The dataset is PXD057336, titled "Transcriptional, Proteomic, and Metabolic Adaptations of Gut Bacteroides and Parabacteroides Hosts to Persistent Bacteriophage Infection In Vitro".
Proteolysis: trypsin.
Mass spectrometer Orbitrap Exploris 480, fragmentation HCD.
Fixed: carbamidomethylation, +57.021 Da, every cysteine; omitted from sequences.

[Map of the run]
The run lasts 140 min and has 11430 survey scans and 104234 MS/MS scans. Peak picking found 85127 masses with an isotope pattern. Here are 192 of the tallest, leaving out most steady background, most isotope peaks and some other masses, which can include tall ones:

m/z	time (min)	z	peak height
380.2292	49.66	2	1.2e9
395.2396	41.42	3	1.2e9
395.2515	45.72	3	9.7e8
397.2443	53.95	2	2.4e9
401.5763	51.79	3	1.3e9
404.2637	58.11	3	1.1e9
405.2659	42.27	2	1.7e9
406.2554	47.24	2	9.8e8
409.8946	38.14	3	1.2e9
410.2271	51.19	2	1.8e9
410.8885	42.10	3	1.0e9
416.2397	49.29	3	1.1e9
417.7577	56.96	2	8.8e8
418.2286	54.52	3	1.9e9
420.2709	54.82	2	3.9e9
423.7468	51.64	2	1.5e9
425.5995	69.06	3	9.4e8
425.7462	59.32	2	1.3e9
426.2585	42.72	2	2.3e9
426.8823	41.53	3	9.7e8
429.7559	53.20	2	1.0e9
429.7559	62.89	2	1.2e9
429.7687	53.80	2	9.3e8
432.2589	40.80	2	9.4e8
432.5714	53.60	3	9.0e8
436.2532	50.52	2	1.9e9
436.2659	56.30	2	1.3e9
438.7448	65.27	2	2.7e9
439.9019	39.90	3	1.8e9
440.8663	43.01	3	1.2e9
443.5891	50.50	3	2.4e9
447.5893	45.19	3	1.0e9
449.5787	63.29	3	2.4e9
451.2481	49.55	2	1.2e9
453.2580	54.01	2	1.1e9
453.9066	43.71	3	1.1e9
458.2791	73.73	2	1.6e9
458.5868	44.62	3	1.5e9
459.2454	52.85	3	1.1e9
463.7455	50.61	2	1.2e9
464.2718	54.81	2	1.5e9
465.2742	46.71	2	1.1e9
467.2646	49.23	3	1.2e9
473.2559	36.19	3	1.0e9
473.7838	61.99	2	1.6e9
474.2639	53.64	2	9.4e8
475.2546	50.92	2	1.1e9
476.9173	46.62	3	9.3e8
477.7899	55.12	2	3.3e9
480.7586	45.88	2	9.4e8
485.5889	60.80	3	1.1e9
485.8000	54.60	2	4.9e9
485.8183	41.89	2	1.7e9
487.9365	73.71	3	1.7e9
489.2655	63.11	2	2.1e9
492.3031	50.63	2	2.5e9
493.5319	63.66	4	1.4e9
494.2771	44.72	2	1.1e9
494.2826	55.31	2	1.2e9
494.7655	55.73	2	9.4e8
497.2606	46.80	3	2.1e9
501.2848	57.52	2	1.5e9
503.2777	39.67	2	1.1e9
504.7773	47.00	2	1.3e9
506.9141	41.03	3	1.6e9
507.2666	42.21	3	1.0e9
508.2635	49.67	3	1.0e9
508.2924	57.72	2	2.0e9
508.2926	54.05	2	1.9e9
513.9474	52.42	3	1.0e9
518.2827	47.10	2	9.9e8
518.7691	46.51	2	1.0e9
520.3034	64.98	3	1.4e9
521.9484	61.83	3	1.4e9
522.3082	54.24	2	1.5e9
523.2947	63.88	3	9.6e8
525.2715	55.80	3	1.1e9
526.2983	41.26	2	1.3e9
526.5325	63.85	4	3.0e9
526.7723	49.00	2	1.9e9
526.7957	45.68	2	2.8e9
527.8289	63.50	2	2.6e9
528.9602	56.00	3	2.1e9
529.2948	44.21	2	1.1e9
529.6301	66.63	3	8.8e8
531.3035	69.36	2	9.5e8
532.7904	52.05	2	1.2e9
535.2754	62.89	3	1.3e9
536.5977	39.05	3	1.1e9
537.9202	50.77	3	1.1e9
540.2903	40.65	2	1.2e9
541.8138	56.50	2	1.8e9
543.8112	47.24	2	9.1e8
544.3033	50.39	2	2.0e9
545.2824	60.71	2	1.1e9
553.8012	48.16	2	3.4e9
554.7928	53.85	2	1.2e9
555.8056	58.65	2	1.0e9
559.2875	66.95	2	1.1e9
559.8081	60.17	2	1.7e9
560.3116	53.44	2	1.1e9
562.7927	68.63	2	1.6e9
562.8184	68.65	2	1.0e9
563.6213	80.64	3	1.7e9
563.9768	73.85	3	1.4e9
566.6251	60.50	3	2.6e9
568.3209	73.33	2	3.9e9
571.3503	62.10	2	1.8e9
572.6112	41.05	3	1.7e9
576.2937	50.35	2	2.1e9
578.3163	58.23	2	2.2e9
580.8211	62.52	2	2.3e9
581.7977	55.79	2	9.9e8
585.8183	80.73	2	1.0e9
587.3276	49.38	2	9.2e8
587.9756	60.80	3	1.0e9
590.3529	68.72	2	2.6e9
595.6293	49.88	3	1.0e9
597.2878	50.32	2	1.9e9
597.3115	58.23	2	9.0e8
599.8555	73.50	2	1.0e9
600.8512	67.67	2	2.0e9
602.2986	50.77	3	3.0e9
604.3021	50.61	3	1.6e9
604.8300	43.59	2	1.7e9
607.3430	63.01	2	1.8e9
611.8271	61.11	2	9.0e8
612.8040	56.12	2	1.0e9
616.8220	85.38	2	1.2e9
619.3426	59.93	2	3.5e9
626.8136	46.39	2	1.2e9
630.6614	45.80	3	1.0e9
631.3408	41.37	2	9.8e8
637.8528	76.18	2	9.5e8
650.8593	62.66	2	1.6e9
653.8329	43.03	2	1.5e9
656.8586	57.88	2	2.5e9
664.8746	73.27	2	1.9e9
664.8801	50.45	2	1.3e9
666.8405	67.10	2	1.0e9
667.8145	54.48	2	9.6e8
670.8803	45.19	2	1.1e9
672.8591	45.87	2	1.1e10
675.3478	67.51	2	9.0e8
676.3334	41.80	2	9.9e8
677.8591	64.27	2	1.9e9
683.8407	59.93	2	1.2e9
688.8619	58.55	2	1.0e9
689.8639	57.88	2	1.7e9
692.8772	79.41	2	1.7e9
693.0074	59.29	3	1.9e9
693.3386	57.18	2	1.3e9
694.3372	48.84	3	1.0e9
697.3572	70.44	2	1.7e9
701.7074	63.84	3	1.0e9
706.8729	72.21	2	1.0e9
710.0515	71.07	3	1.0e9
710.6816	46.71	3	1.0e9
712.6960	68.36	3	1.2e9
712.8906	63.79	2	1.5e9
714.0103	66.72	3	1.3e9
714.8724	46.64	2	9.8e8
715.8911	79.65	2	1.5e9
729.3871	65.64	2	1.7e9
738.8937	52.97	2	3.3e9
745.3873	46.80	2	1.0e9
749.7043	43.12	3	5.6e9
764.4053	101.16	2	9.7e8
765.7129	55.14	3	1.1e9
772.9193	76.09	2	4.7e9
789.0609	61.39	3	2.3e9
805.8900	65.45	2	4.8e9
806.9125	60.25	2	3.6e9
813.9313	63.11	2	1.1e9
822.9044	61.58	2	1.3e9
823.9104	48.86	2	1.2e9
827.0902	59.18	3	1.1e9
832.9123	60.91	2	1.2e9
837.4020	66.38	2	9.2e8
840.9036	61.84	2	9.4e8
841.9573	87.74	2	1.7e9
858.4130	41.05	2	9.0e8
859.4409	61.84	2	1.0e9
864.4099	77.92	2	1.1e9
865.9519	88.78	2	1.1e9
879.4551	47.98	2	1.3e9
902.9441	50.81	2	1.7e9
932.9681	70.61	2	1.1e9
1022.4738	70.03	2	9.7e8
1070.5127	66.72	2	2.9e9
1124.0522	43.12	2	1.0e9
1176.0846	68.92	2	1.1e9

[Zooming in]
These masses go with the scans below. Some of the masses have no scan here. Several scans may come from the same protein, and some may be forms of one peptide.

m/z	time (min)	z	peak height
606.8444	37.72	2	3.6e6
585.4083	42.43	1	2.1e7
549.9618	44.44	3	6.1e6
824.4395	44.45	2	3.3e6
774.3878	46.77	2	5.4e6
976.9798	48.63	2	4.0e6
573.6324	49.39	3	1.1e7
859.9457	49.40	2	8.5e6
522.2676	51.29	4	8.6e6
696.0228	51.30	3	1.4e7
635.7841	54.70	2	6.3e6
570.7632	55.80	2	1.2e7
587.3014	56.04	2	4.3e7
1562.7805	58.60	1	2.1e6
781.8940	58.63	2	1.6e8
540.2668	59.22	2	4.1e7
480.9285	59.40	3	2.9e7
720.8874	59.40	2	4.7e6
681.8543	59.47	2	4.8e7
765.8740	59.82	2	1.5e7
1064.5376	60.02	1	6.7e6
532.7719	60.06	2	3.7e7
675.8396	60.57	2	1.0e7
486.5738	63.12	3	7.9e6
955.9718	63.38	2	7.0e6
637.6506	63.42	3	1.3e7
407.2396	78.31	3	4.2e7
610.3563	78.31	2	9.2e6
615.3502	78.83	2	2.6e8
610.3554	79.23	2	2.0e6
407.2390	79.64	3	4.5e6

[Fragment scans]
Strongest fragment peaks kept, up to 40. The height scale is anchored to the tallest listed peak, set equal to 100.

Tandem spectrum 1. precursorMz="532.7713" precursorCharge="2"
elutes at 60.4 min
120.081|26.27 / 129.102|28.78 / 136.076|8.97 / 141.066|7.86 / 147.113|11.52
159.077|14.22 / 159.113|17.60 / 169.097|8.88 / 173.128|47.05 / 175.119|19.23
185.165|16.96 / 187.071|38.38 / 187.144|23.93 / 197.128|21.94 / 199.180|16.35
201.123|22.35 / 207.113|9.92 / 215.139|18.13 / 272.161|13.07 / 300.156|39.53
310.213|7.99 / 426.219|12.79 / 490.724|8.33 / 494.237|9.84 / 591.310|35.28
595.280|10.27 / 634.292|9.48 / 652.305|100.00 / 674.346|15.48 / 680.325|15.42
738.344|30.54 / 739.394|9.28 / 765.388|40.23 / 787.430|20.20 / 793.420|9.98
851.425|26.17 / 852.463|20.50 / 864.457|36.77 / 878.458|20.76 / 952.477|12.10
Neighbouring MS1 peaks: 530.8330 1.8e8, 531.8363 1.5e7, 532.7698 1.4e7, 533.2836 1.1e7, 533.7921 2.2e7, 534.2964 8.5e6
Top hit: GELIGTGFDR, 99%
Protein: Dipeptidyl-peptidase (BILFYP9_01284, A0A6N2T0D2, Bacteroides intestinalis)
Peak assignments: 652.31 y6, 765.39 y7, 300.16 b3, 187.07 b2, 120.08 F immonium, 175.12 y1, 159.08 a2, 272.16 a3, 595.28 y5, 494.24 y4, 634.29 y6-H2O

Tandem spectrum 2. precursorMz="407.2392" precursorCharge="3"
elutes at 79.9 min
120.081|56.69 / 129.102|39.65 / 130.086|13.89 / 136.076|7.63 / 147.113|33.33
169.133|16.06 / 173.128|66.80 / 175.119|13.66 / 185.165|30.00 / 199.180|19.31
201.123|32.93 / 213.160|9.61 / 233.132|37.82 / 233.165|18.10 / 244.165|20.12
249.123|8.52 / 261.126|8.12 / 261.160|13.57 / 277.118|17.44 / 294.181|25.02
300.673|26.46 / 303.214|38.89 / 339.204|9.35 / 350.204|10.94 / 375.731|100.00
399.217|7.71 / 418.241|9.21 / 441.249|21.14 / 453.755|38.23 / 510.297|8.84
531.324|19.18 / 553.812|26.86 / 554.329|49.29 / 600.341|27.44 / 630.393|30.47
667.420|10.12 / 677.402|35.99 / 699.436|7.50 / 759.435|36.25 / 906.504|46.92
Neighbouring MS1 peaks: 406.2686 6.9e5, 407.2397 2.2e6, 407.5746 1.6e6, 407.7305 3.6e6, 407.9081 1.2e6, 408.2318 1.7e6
Top hit: ISIFEVIDKR, 99%
Protein: Dipeptidyl-peptidase (BILFYP9_01284, A0A6N2T0D2, Bacteroides intestinalis)
Peak assignments: 173.13 a2, 120.08 F immonium, 906.50 y7, 303.21 y2, 453.76 y7^2+, 759.44 y6, 201.12 b2, 630.39 y5, 185.17 VI-CO internal, 553.81 y9^2+, 531.32 y4, 233.17 IF-CO internal, 277.12 FE internal, 175.12 y1, 261.16 IF internal, 213.16 VI internal, 418.24 y3, 510.30 y8^2+, 249.12 FE-CO internal

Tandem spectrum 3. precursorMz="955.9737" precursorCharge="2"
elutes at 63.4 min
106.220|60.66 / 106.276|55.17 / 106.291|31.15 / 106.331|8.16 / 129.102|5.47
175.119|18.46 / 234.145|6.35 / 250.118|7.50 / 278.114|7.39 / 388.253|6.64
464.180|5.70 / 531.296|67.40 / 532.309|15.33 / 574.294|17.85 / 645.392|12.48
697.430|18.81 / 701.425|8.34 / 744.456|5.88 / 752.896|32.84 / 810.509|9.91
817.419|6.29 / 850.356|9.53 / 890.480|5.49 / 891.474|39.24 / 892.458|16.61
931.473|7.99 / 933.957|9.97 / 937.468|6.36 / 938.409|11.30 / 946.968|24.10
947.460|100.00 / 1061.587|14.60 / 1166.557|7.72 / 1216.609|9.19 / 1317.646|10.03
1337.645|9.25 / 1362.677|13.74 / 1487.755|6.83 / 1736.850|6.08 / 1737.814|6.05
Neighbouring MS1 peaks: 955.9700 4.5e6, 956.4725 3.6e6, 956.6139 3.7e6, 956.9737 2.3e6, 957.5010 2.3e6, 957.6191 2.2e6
Top hit: NYEGLTGDIAFRPSSQR, 90%
Protein: Dipeptidyl-peptidase (BILFYP9_01284, A0A6N2T0D2, Bacteroides intestinalis)
Peak assignments: 947.46 precursor-NH3^2+, 531.30 y9^2+, 752.90 y14^2+, 946.97 precursor-H2O^2+, 175.12 y1, 574.29 y5, 1061.59 y9, 1317.65 y12-NH3, 850.36 b8, 1337.65 b12, 1216.61 y11-NH3, 931.47 y8-NH3, 250.12 a2, 278.11 b2, 1487.76 y14-NH3, 817.42 y15^2+, 464.18 b4

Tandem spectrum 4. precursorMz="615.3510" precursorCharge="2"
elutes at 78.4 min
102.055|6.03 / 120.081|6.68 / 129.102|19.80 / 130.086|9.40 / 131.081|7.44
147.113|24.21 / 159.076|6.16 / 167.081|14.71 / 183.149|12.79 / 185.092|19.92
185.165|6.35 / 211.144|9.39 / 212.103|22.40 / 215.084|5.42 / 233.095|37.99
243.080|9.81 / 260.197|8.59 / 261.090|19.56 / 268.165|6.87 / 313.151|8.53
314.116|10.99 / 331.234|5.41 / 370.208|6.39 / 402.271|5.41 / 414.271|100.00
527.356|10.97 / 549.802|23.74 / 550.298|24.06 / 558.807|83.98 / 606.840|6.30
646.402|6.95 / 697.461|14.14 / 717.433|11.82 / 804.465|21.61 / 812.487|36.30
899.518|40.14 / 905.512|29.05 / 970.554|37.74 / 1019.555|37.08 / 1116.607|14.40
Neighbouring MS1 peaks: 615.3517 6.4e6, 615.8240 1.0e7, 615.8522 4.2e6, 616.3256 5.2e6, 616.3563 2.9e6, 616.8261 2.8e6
Top hit: IPNTSAMLAALK, 99%
Protein: Dipeptidyl-peptidase (BILFYP9_01284, A0A6N2T0D2, Bacteroides intestinalis)
Peak assignments: 558.81 y11^2+, 1019.56 y10, 905.51 y9, 147.11 y1, 550.30 y11-NH3^2+, 549.80 y11-H2O^2+, 212.10 PN internal, 804.47 y8, 129.10 y1-H2O, 1116.61 y11, 183.15 a2, 717.43 y7, 130.09 y1-NH3, 211.14 b2, 260.20 y2, 313.15 PNT internal, 131.08 SA-CO internal, 646.40 y6, 606.84 precursor-NH3^2+, 159.08 SA internal, 331.23 y3, 402.27 y4

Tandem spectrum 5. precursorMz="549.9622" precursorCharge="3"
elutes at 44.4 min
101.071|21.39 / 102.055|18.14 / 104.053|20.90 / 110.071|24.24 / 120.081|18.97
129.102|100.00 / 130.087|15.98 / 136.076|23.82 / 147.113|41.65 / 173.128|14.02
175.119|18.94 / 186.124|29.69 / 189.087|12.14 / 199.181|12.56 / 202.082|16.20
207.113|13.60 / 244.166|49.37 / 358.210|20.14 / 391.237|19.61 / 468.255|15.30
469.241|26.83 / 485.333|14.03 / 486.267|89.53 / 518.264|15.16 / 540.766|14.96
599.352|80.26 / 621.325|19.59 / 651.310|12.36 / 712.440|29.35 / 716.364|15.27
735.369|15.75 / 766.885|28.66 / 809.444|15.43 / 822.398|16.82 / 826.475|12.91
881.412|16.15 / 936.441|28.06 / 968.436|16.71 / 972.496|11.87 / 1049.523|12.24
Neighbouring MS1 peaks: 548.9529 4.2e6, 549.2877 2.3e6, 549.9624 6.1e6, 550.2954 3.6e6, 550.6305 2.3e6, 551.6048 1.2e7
Top hit: KYVTENSNLIQNPK, 99%
Protein: RagB/SusD family nutrient uptake outer membrane protein (DWX27_16330, A0AAQ0LQN9, Bacteroides intestinalis)
Peak assignments: 129.10 y1-H2O, 486.27 y4, 599.35 y5, 244.17 y2, 147.11 y1, 712.44 y6, 936.44 b8, 469.24 y4-NH3, 136.08 Y immonium, 101.07 Q immonium, 358.21 y3, 391.24 b3, 621.33 b5, 102.06 E immonium, 822.40 b7, 202.08 NS internal, 130.09 y1-NH3, 735.37 b6, 809.44 y7-NH3, 468.26 y4-H2O, 826.48 y7, 1049.52 b9

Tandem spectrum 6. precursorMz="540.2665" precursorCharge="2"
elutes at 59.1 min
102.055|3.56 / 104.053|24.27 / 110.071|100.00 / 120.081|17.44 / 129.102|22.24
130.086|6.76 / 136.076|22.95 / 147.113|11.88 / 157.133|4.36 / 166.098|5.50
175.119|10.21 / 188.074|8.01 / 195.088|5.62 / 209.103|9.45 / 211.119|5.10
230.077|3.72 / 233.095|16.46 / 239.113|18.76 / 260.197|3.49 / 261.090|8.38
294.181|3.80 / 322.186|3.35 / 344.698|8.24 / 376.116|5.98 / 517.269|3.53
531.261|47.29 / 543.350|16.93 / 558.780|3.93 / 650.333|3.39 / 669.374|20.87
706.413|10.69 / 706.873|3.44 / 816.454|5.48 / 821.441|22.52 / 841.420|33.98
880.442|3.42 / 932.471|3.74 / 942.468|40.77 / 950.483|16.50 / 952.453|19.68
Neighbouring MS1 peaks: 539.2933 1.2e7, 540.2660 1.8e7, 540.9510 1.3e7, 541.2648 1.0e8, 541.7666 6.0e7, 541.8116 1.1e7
Top hit: HTGDFSLFR, 99%
Protein: Dipeptidyl-peptidase (BILFYP9_01284, A0A6N2T0D2, Bacteroides intestinalis)
Peak assignments: 110.07 H immonium, 531.26 precursor-H2O^2+, 942.47 y8, 841.42 y7, 669.37 y5, 239.11 b2, 120.08 F immonium, 175.12 y1, 211.12 a2, 322.19 y2
Probably mixed in: MEDYPSVLK [z=2] - 147.11 y1, 260.20 y2, 261.09 b2, 376.12 b3, 543.35 y5, 706.41 y6, 821.44 y7, 950.48 y8

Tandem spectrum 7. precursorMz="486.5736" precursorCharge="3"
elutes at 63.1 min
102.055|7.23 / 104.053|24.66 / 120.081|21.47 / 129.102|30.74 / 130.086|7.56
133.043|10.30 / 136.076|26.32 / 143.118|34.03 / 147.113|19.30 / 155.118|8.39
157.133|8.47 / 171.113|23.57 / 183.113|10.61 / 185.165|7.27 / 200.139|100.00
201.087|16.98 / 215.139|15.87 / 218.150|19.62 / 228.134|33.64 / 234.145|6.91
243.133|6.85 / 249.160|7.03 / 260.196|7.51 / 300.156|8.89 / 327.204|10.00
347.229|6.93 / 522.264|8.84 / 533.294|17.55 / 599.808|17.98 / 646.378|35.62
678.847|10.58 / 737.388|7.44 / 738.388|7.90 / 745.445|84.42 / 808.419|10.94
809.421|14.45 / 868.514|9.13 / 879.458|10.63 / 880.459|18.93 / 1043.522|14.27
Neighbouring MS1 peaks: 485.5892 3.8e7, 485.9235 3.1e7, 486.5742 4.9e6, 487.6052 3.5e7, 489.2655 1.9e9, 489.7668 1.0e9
Top hit: AGMPEHAFIDLEK, 60%
Protein: RagB/SusD family nutrient uptake outer membrane protein (DWX27_16330, A0AAQ0LQN9, Bacteroides intestinalis), if the peptide is right
Peak assignments: 129.10 y1-H2O, 104.05 M immonium, 120.08 F immonium, 147.11 y1, 599.81 y10^2+, 130.09 y1-NH3, 102.06 E immonium
Probably mixed in: NIVIADLSK [z=2] - 228.13 b2, 234.15 y2, 327.20 b3, 347.23 y3, 533.29 y5, 646.38 y6, 745.45 y7

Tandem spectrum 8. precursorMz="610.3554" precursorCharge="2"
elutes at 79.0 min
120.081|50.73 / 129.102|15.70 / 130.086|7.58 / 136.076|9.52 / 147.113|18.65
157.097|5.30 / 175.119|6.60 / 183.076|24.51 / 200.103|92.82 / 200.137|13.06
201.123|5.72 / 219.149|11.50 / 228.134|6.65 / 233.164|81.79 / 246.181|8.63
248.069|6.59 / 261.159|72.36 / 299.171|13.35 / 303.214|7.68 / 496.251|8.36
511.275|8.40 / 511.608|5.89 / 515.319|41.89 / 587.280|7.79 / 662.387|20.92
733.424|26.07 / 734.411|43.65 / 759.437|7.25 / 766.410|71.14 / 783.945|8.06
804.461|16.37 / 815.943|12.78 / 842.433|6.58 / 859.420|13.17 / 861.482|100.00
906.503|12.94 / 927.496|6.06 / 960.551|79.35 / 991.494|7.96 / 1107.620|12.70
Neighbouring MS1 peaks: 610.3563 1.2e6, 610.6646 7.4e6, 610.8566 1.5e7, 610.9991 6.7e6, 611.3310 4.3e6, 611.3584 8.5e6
The same neutral mass as scan 2, in a different charge state. Recurring here: scan 2's b2, y1, y2, y6 and y7.
Top hit: ISIFEVIDKR, 85%
Protein: Dipeptidyl-peptidase (BILFYP9_01284, A0A6N2T0D2, Bacteroides intestinalis)
Peak assignments: 120.08 F immonium, 906.50 y7, 303.21 y2, 759.44 y6, 175.12 y1, 201.12 b2
Probably mixed in: IFVGAAFPATVK [z=2] - 147.11 y1, 246.18 y2, 261.16 b2, 515.32 y5, 662.39 y6, 733.42 y7, 804.46 y8, 861.48 y9, 960.55 y10, 1107.62 y11

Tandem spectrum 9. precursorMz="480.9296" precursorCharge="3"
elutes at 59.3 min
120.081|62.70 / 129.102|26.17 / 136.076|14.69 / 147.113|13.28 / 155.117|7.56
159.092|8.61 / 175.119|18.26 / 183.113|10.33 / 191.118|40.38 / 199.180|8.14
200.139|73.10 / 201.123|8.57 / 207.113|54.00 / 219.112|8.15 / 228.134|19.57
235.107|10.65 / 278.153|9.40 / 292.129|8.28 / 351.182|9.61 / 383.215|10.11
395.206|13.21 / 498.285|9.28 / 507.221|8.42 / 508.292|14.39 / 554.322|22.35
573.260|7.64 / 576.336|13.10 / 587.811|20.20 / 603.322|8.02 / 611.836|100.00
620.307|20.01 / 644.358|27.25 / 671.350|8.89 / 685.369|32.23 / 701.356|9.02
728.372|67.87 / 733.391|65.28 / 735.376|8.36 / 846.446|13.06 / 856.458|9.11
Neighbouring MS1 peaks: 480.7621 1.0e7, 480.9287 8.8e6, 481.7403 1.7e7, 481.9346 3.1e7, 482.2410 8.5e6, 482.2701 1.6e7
Top hit: AFDQIRDIVAHR, 90%
Protein: Dipeptidyl-peptidase (BILFYP9_01284, A0A6N2T0D2, Bacteroides intestinalis)
Peak assignments: 611.84 y10^2+, 120.08 F immonium, 191.12 a2, 685.37 y11^2+, 554.32 y9^2+, 175.12 y1, 383.22 y3, 219.11 b2, 603.32 y10-NH3^2+
Probably mixed in: SFGYIYGR [z=2] - 235.11 b2, 292.13 b3, 395.21 y3, 671.35 y5, 728.37 y6

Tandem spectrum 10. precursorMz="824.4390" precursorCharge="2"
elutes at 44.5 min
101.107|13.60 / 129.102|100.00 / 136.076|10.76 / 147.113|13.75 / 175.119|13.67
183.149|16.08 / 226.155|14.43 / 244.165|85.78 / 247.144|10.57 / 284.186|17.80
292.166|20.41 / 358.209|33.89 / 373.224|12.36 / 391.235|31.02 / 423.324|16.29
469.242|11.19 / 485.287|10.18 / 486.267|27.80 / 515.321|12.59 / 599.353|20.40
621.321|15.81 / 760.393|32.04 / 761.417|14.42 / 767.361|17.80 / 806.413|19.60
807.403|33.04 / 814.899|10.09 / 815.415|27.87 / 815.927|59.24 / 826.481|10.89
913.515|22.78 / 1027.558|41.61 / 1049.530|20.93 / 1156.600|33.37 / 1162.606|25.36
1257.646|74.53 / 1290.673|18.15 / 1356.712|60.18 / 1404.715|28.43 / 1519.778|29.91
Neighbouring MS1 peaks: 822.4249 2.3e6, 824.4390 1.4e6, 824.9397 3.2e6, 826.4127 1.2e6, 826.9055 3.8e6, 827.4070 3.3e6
The same neutral mass as scan 5, at another charge and at about the same time. Recurring here: scan 5's b5, b9, y1, y2, y3, y4, y5 and y7.
Top hit: KYVTENSNLIQNPK, 99%
Protein: RagB/SusD family nutrient uptake outer membrane protein (DWX27_16330, A0AAQ0LQN9, Bacteroides intestinalis)
Peak assignments: 129.10 y1-H2O, 244.17 y2, 1257.65 y11, 1356.71 y12, 815.93 precursor-NH3^2+, 1027.56 y9, 358.21 y3, 1156.60 y10, 760.39 y13^2+, 391.24 b3, 1519.78 y13, 1404.72 b12, 486.27 y4, 1162.61 b10, 913.52 y8, 1049.53 b9, 292.17 b2, 599.35 y5, 1290.67 b11, 621.32 b5, 226.16 y2-H2O, 147.11 y1, 101.11 a1, 373.22 b3-H2O, 469.24 y4-NH3, 826.48 y7, 136.08 Y immonium

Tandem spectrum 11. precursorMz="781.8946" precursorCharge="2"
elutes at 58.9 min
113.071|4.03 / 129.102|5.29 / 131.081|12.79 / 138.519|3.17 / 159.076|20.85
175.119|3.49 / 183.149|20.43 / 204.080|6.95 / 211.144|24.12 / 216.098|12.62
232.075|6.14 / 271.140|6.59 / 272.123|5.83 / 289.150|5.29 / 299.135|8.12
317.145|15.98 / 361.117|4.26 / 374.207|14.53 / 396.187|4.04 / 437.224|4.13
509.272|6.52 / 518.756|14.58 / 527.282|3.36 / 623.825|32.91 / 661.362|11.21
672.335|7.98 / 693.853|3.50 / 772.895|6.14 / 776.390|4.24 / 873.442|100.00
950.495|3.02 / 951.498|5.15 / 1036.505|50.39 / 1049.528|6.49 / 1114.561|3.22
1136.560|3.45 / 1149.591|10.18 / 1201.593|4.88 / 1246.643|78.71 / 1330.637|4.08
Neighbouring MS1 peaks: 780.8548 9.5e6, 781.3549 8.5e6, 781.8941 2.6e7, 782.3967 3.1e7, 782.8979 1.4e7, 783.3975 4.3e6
Top hit: SAGTPIYPDANSTLR, 99%
Protein: Dipeptidyl-peptidase (BILFYP9_01284, A0A6N2T0D2, Bacteroides intestinalis)
Peak assignments: 873.44 y8, 1246.64 y11, 1036.51 y9, 623.83 y11^2+, 211.14 PI internal, 159.08 b2, 183.15 PI-CO internal, 317.15 b4, 518.76 y9^2+, 374.21 PIY internal, 131.08 a2, 216.10 b3, 661.36 y6, 1149.59 y10, 299.14 b4-H2O, 672.34 b7-H2O, 509.27 b6-H2O, 772.90 precursor-H2O^2+, 289.15 a4, 776.39 y7, 437.22 y8^2+, 396.19 b5-H2O, 693.85 y13-H2O^2+, 175.12 y1, 527.28 b6

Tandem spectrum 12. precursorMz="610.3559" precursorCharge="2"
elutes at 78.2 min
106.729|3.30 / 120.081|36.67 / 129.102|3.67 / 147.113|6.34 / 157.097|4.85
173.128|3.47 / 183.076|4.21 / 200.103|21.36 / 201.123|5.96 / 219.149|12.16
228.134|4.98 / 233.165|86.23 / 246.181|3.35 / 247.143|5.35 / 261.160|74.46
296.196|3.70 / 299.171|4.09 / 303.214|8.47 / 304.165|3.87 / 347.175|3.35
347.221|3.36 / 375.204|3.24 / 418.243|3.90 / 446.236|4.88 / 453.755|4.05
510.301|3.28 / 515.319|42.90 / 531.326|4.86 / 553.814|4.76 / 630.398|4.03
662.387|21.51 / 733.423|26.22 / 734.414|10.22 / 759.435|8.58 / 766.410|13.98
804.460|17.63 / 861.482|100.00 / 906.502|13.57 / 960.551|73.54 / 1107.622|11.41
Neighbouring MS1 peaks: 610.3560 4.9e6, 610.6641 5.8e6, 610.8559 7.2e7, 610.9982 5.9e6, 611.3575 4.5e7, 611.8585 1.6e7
Same precursor as scan 8. Shared peaks include that scan's b2, y2, y6 and y7.
Top hit: ISIFEVIDKR, 99%
Protein: Dipeptidyl-peptidase (BILFYP9_01284, A0A6N2T0D2, Bacteroides intestinalis)
Peak assignments: 120.08 F immonium, 906.50 y7, 759.44 y6, 303.21 y2, 201.12 b2, 531.33 y4, 553.81 y9^2+, 453.76 y7^2+, 630.40 y5, 418.24 y3, 296.20 b3-H2O, 173.13 a2, 510.30 y8^2+
Probably mixed in: IFVGAAFPATVK [z=2] - 147.11 y1, 246.18 y2, 261.16 b2, 515.32 y5, 662.39 y6, 733.42 y7, 804.46 y8, 861.48 y9, 960.55 y10, 1107.62 y11

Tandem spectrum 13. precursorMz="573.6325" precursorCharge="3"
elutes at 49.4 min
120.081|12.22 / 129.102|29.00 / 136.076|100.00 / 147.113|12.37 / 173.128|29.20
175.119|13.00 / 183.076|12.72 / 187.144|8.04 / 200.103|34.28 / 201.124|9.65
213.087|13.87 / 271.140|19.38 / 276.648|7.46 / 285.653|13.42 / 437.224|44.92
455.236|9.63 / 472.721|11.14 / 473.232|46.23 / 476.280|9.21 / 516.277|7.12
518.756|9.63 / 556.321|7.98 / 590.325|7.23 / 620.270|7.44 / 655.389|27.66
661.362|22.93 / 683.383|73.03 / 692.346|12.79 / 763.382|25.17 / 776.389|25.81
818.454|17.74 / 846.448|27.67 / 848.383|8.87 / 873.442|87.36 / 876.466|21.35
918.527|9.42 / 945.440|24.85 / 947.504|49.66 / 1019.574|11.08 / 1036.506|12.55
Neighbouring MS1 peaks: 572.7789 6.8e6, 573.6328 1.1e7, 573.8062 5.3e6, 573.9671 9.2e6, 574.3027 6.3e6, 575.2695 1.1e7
Relative to scan 11, this peptide measures about 156.10 Da heavier. Recurring here: that scan's y1, y6, y7, y8, y8^2+, y9 and y9^2+. Shifted by that mass: scan 11's b6 to 683.38 (b7 here).
Top hit: RSAGTPIYPDANSTLR, 99%
Protein: Dipeptidyl-peptidase (BILFYP9_01284, A0A6N2T0D2, Bacteroides intestinalis)
Peak assignments: 136.08 Y immonium, 873.44 y8, 683.38 b7, 437.22 y8^2+, 846.45 b8, 655.39 a7, 776.39 y7, 661.36 y6, 818.45 a8, 213.09 PD internal, 285.65 b6^2+, 175.12 y1, 1036.51 y9, 455.24 b5-H2O, 518.76 y9^2+, 476.28 y4, 276.65 b6-H2O^2+, 590.33 y5
Probably mixed in: AQALASELTDK [z=2] - 147.11 y1, 200.10 b2, 271.14 b3, 692.35 y6, 763.38 y7, 876.47 y8, 947.50 y9

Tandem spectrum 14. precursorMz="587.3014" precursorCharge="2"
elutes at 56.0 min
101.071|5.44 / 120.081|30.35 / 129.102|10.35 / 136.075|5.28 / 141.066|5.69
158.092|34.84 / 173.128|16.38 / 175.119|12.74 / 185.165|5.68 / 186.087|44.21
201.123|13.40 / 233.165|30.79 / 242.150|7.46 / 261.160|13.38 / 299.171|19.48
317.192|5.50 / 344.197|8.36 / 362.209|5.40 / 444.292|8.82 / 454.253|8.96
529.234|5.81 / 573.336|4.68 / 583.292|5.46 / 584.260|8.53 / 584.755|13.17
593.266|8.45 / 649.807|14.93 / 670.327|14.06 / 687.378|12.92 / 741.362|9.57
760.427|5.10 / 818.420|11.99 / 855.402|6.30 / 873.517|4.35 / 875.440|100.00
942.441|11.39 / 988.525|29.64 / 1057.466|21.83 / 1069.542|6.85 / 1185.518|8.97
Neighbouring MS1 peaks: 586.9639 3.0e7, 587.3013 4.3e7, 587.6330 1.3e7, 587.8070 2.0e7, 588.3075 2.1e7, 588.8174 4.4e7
Top hit: NAIGMNEGLVR, 90%
Protein: Dipeptidyl-peptidase (BILFYP9_01284, A0A6N2T0D2, Bacteroides intestinalis)
Peak assignments: 875.44 y8, 186.09 b2, 158.09 a2, 988.53 y9, 299.17 b3, 687.38 y6, 175.12 y1, 818.42 y7, 444.29 y4, 344.20 y6^2+, 242.15 AIG internal, 573.34 y5
Probably mixed in: LFTVLQDSNASEHAAR [z=3] - 261.16 b2, 317.19 y3, 362.21 b3, 454.25 y4, 583.29 y5, 670.33 y6, 741.36 y7, 855.40 y8, 942.44 y9, 1057.47 y10, 1185.52 y11

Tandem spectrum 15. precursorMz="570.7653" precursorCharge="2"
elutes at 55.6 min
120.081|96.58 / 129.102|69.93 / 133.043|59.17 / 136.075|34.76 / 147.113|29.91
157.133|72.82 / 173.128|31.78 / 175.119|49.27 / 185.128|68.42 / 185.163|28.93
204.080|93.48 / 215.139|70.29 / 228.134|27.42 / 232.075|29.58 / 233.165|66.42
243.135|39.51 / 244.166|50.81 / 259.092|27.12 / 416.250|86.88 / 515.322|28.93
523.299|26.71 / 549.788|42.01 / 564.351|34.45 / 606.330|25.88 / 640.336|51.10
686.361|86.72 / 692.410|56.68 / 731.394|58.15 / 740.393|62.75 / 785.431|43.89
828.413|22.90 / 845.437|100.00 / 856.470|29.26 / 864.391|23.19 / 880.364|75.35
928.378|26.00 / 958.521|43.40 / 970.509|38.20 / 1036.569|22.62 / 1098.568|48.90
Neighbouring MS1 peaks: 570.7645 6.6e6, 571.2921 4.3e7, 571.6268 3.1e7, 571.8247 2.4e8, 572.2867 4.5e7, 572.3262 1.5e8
Top hit: FLCDLNACK, 60%; alternatively FLCNLDACK, 30%
Protein: DUF3109 family protein (BILFYP9_04129, A0A6N2X2T9, Bacteroides intestinalis), if the peptide is right
Peak assignments, taking the likeliest candidate: 120.08 F immonium, 880.36 y7, 129.10 y1-H2O, 233.17 a2, 133.04 C(cam) immonium, 147.11 y1
Probably mixed in: IEEELGANAVYGYKR [z=3] - 175.12 y1, 243.14 b2, 523.30 y4, 686.36 y5, 785.43 y6, 856.47 y7, 970.51 y8, 1098.57 y10

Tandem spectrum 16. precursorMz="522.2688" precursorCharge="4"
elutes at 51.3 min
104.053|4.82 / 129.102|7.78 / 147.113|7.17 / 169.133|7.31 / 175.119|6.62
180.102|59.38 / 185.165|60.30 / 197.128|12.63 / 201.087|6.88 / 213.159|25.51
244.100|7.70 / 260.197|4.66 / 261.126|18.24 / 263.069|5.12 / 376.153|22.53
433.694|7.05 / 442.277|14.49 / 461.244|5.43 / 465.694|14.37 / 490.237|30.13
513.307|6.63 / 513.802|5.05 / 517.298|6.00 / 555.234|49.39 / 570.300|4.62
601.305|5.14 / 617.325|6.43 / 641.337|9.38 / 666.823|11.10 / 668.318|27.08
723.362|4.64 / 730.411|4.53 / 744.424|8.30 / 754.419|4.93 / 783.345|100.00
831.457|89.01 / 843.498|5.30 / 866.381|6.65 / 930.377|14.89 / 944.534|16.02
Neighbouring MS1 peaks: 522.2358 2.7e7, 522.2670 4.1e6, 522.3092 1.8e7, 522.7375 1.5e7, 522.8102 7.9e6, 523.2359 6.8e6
Top hit: GVRQEALMEQMQKDPAVR, 90%
Protein: Dipeptidyl-peptidase (BILFYP9_01284, A0A6N2T0D2, Bacteroides intestinalis)
Peak assignments: 442.28 y4, 666.82 y11^2+, 641.34 b6, 129.10 a2, 175.12 y1, 601.31 y10^2+, 754.42 b7, 104.05 M immonium, 723.36 y12^2+, 570.30 b5
Probably mixed in: LM(ox)DIGCYR [z=2] - 261.13 b2, 376.15 b3, 555.23 y4, 668.32 y5, 783.35 y6, 930.38 y7

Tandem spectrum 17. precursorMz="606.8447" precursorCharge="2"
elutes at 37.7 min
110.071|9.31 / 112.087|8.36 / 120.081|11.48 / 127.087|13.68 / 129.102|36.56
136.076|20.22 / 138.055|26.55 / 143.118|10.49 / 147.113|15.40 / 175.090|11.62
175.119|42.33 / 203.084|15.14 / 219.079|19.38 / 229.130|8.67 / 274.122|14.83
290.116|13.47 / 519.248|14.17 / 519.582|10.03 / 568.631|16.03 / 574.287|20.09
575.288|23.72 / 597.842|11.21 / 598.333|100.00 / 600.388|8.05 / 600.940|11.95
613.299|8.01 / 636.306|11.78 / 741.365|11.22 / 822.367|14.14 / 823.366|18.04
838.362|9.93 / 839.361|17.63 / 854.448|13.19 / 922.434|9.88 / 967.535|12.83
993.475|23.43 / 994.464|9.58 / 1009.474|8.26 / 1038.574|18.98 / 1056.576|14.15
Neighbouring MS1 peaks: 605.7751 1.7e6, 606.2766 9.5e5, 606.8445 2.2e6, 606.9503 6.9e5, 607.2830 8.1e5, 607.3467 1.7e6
Top hit: RAQQEQLLAR, 99%
Protein: Dipeptidyl-peptidase (BILFYP9_01284, A0A6N2T0D2, Bacteroides intestinalis)
Peak assignments: 598.33 precursor-NH3^2+, 175.12 y1, 1038.57 b9, 1056.58 y9, 854.45 b7, 967.54 b8, 741.37 b6, 597.84 precursor-H2O^2+, 229.13 y2-NH3, 112.09 R-NH3 immonium, 600.39 y5, 613.30 b5

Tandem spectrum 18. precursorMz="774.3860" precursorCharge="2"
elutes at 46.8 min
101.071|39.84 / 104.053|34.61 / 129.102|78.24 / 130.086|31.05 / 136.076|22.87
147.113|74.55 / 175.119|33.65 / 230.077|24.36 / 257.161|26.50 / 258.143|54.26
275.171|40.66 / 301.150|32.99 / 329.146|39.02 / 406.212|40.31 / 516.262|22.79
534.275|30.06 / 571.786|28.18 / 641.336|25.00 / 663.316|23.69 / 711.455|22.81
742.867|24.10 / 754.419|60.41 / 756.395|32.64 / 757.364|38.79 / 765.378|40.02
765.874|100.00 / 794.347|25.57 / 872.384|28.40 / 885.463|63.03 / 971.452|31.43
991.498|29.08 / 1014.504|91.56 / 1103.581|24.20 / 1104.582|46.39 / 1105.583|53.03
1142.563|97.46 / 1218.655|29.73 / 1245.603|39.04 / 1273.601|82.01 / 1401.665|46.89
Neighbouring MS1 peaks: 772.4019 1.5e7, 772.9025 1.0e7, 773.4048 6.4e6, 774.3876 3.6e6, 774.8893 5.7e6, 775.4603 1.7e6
Top hit: GVRQEALMEQMQK, 99%
Protein: Dipeptidyl-peptidase (BILFYP9_01284, A0A6N2T0D2, Bacteroides intestinalis)
Peak assignments: 765.87 precursor-NH3^2+, 1142.56 b10, 1014.50 b9, 1273.60 b11, 129.10 a2, 147.11 y1, 885.46 b8, 754.42 b7, 258.14 y2-NH3, 1401.67 b12, 275.17 y2, 406.21 y3, 765.38 precursor-H2O^2+, 101.07 Q immonium, 1245.60 a11, 329.15 QEA internal, 104.05 M immonium, 130.09 y1-NH3, 534.28 y4, 571.79 b10^2+, 257.16 y2-H2O, 794.35 y6, 641.34 b6, 663.32 y5, 516.26 y4-H2O

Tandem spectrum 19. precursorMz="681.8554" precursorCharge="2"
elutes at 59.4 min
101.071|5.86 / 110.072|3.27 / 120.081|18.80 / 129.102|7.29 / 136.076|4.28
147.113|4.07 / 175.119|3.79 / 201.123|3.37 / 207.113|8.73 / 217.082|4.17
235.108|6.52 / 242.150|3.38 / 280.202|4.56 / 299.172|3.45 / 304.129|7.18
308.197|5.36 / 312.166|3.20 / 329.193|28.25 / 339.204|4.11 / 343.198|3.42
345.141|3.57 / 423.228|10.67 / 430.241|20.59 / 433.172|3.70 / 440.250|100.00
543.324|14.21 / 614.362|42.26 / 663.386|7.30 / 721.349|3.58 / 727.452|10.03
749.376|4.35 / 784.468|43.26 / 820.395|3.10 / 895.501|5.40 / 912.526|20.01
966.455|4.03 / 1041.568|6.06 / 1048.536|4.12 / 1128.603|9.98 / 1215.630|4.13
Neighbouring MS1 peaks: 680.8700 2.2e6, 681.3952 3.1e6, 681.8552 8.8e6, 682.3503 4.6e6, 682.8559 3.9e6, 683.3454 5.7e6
Top hit: FSSEQGIALTPGR, 99%
Protein: Dipeptidyl-peptidase (BILFYP9_01284, A0A6N2T0D2, Bacteroides intestinalis)
Peak assignments: 784.47 y8, 614.36 y6, 329.19 y3, 430.24 y4, 912.53 y9, 120.08 F immonium, 543.32 y5, 727.45 y7, 1128.60 y11, 207.11 a2, 304.13 b3-H2O, 235.11 b2, 1041.57 y10, 101.07 Q immonium, 895.50 y9-NH3, 217.08 SE internal, 1215.63 y12, 175.12 y1, 433.17 b4-H2O, 345.14 SEQ internal, 299.17 y6-NH3^2+, 242.15 GIA internal, 312.17 y3-NH3

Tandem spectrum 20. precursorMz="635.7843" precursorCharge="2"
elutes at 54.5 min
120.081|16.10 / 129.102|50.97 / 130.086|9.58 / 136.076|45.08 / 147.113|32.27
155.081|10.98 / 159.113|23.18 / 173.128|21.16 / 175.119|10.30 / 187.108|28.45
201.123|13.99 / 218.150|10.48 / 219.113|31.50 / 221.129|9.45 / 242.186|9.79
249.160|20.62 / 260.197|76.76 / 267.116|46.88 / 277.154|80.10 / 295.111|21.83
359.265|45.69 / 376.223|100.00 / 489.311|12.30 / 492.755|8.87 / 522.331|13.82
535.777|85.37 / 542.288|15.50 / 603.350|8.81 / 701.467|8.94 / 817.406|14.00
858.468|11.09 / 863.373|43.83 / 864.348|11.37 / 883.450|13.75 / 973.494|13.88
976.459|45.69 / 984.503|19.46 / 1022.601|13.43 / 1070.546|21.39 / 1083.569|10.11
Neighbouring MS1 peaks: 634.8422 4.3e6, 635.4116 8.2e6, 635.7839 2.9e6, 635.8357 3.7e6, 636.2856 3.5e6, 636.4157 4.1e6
Top hit: YMISDEVEER, 90%
Protein: Dipeptidyl-peptidase (BILFYP9_01284, A0A6N2T0D2, Bacteroides intestinalis)
Peak assignments: 267.12 a2, 976.46 y8, 136.08 Y immonium, 863.37 y7, 295.11 b2, 175.12 y1

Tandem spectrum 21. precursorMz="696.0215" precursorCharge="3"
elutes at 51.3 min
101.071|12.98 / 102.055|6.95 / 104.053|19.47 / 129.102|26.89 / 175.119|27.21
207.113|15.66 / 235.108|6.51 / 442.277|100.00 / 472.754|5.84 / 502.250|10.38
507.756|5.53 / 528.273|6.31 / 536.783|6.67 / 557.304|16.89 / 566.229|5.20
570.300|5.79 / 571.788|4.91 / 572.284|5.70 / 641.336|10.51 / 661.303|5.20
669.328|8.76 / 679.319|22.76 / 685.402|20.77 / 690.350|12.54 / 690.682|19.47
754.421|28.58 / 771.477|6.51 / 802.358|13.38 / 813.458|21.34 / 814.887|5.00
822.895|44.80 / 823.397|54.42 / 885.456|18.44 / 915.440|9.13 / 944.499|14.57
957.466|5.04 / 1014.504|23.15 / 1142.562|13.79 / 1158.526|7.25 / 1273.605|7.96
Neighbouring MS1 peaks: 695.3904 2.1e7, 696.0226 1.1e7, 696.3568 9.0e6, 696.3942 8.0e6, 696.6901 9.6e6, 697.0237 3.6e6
The same neutral mass as scan 16, at another charge and at about the same time. Shared peaks include scan 16's b5, b6, b7, y1 and y4.
Top hit: GVRQEALMEQMQKDPAVR, 99%
Protein: Dipeptidyl-peptidase (BILFYP9_01284, A0A6N2T0D2, Bacteroides intestinalis)
Peak assignments: 442.28 y4, 823.40 b14^2+ iso1, 822.90 b14^2+, 754.42 b7, 175.12 y1, 129.10 a2, 1014.50 b9, 813.46 y7, 685.40 y6, 104.05 M immonium, 690.68 precursor-NH3^3+ iso1, 885.46 b8, 557.30 y5, 944.50 y8, 1142.56 b10, 101.07 Q immonium, 690.35 precursor-NH3^3+, 641.34 b6, 1273.61 b11, 102.06 E immonium, 536.78 y9^2+, 528.27 y9-NH3^2+, 472.75 y8^2+, 570.30 b5, 507.76 b9^2+, 814.89 y14-NH3^2+, 571.79 b10^2+

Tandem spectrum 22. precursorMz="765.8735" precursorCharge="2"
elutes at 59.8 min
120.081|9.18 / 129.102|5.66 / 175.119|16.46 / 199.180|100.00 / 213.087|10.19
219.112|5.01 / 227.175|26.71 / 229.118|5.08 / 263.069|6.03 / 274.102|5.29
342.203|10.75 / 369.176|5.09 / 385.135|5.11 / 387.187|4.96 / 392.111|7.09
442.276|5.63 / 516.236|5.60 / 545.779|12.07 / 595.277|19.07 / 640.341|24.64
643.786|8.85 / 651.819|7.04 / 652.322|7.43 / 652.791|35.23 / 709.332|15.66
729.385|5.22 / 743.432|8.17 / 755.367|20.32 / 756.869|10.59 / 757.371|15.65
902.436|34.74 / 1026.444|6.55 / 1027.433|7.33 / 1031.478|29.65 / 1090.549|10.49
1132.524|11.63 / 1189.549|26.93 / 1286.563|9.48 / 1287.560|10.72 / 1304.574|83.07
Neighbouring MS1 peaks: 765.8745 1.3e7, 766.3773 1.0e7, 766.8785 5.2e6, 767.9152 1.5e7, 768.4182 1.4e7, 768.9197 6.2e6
Top hit: IDPDPNGTNYLSPK, 90%
Protein: Dipeptidyl-peptidase (BILFYP9_01284, A0A6N2T0D2, Bacteroides intestinalis)
Peak assignments: 709.33 y13^2+, 757.37 precursor-H2O^2+ iso1, 545.78 y10^2+, 756.87 precursor-H2O^2+, 1090.55 y10, 652.32 y12^2+ iso1, 651.82 y12^2+, 129.10 y1-H2O, 229.12 b2

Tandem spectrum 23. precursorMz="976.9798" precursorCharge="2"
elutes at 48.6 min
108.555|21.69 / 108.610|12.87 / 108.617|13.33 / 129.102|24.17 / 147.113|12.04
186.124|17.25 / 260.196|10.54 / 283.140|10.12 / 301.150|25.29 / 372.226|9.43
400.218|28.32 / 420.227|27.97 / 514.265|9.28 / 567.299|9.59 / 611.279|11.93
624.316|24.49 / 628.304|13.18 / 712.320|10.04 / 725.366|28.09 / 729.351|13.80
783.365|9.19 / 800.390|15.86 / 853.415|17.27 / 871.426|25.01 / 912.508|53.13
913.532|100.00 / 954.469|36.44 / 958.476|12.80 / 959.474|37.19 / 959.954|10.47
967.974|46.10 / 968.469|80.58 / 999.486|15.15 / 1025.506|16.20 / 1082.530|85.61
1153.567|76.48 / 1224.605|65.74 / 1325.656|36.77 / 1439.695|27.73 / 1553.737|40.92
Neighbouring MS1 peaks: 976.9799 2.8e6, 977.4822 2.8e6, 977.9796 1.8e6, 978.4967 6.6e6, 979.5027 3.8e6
Top hit: GKDVNNTAAGATQTGFCIK, 99%
Protein: RagB/SusD family nutrient uptake outer membrane protein (DWX27_16330, A0AAQ0LQN9, Bacteroides intestinalis)
Peak assignments: 1082.53 y10, 968.47 precursor-NH3^2+, 1153.57 y11, 1224.61 y12, 967.97 precursor-H2O^2+, 1553.74 y15, 1325.66 y13, 954.47 y8, 400.22 b4, 725.37 y6, 420.23 y3, 1439.70 y14, 301.15 b3, 871.43 b9, 624.32 y5, 129.10 y1-H2O, 186.12 b2, 1025.51 y9, 800.39 b8, 999.49 b11, 729.35 b7, 628.30 b6, 147.11 y1, 611.28 b6-NH3, 260.20 y2, 283.14 b3-H2O, 712.32 b7-NH3, 567.30 y4, 372.23 a4, 514.27 b5, 783.37 b8-NH3

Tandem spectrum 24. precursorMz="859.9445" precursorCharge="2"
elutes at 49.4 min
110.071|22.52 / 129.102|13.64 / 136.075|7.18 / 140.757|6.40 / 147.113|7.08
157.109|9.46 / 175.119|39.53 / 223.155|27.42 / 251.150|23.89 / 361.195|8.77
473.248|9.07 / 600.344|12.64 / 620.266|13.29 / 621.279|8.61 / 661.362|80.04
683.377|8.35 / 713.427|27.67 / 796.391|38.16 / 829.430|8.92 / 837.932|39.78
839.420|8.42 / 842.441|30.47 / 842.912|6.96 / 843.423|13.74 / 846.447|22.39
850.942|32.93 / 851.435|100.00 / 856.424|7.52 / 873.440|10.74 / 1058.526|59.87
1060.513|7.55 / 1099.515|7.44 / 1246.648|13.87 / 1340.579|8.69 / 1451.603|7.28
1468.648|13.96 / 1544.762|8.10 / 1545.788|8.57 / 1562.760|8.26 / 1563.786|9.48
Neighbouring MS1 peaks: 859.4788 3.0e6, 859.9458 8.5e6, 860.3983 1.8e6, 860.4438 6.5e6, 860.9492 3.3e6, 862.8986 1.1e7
Same neutral mass as scan 13, at another charge and at about the same time. Recurring here: that scan's b7, b8, y1, y6 and y8.
Top hit: RSAGTPIYPDANSTLR, 90%
Protein: Dipeptidyl-peptidase (BILFYP9_01284, A0A6N2T0D2, Bacteroides intestinalis)
Peak assignments: 851.44 precursor-NH3^2+, 661.36 y6, 1058.53 b10, 175.12 y1, 850.94 precursor-H2O^2+, 846.45 b8, 1246.65 y11, 873.44 y8, 157.11 y1-H2O, 473.25 b5, 829.43 b8-NH3, 683.38 b7, 1562.76 y15, 1544.76 b15, 856.42 y8-NH3, 136.08 Y immonium

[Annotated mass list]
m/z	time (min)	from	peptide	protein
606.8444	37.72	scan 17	RAQQEQLLAR	Dipeptidyl-peptidase (A0A6N2T0D2)
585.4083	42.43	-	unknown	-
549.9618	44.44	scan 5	KYVTENSNLIQNPK	RagB/SusD family nutrient uptake outer membrane protein (A0AAQ0LQN9)
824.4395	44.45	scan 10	KYVTENSNLIQNPK	RagB/SusD family nutrient uptake outer membrane protein (A0AAQ0LQN9)
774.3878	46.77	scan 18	GVRQEALMEQMQK	Dipeptidyl-peptidase (A0A6N2T0D2)
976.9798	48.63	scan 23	GKDVNNTAAGATQTGFCIK	RagB/SusD family nutrient uptake outer membrane protein (A0AAQ0LQN9)
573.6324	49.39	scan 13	RSAGTPIYPDANSTLR	Dipeptidyl-peptidase (A0A6N2T0D2)
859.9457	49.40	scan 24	RSAGTPIYPDANSTLR	Dipeptidyl-peptidase (A0A6N2T0D2)
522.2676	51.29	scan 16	GVRQEALMEQMQKDPAVR	Dipeptidyl-peptidase (A0A6N2T0D2)
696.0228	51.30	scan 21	GVRQEALMEQMQKDPAVR	Dipeptidyl-peptidase (A0A6N2T0D2)
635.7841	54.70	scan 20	YMISDEVEER	Dipeptidyl-peptidase (A0A6N2T0D2)
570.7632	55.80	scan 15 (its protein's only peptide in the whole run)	FLCDLNACK (uncertain)	DUF3109 family protein (A0A6N2X2T9), if the peptide is right (rests on one peptide)
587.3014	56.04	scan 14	NAIGMNEGLVR	Dipeptidyl-peptidase (A0A6N2T0D2)
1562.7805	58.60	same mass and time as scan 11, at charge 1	SAGTPIYPDANSTLR	Dipeptidyl-peptidase (A0A6N2T0D2)
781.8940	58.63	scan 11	SAGTPIYPDANSTLR	Dipeptidyl-peptidase (A0A6N2T0D2)
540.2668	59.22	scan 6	HTGDFSLFR	Dipeptidyl-peptidase (A0A6N2T0D2)
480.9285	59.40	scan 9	AFDQIRDIVAHR	Dipeptidyl-peptidase (A0A6N2T0D2)
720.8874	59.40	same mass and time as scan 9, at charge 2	AFDQIRDIVAHR	Dipeptidyl-peptidase (A0A6N2T0D2)
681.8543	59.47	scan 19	FSSEQGIALTPGR	Dipeptidyl-peptidase (A0A6N2T0D2)
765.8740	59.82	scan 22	IDPDPNGTNYLSPK	Dipeptidyl-peptidase (A0A6N2T0D2)
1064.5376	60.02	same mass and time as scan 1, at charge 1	GELIGTGFDR	Dipeptidyl-peptidase (A0A6N2T0D2)
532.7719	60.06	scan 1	GELIGTGFDR	Dipeptidyl-peptidase (A0A6N2T0D2)
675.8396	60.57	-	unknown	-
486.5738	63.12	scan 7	AGMPEHAFIDLEK (uncertain)	RagB/SusD family nutrient uptake outer membrane protein (A0AAQ0LQN9), if the peptide is right
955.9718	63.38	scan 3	NYEGLTGDIAFRPSSQR	Dipeptidyl-peptidase (A0A6N2T0D2)
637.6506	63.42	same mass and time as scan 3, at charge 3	NYEGLTGDIAFRPSSQR	Dipeptidyl-peptidase (A0A6N2T0D2)
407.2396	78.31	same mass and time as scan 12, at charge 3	ISIFEVIDKR	Dipeptidyl-peptidase (A0A6N2T0D2)
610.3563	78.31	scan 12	ISIFEVIDKR	Dipeptidyl-peptidase (A0A6N2T0D2)
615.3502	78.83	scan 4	IPNTSAMLAALK	Dipeptidyl-peptidase (A0A6N2T0D2)
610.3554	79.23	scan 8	ISIFEVIDKR	Dipeptidyl-peptidase (A0A6N2T0D2)
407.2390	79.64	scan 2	ISIFEVIDKR	Dipeptidyl-peptidase (A0A6N2T0D2)

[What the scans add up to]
- Scans 1, 2, 3, 4, 6, 8, 9, 11, 12, 13, 14, 16, 17, 18, 19, 20, 21, 22 and 24: 15 peptides of Dipeptidyl-peptidase (BILFYP9_01284, A0A6N2T0D2, Bacteroides intestinalis). These scans cover residues 140-153, 162-174, 223-231, 281-290, 303-320, 336-346, 354-363, 375-386, 409-420, 472-481, 563-578 and 664-690 of its 720 residues.
- Scans 5, 10 and 23: 2 peptides of RagB/SusD family nutrient uptake outer membrane protein (DWX27_16330, A0AAQ0LQN9, Bacteroides intestinalis). These scans cover residues 399-417 and 560-573 of its 574 residues. Scan 7 may belong here too.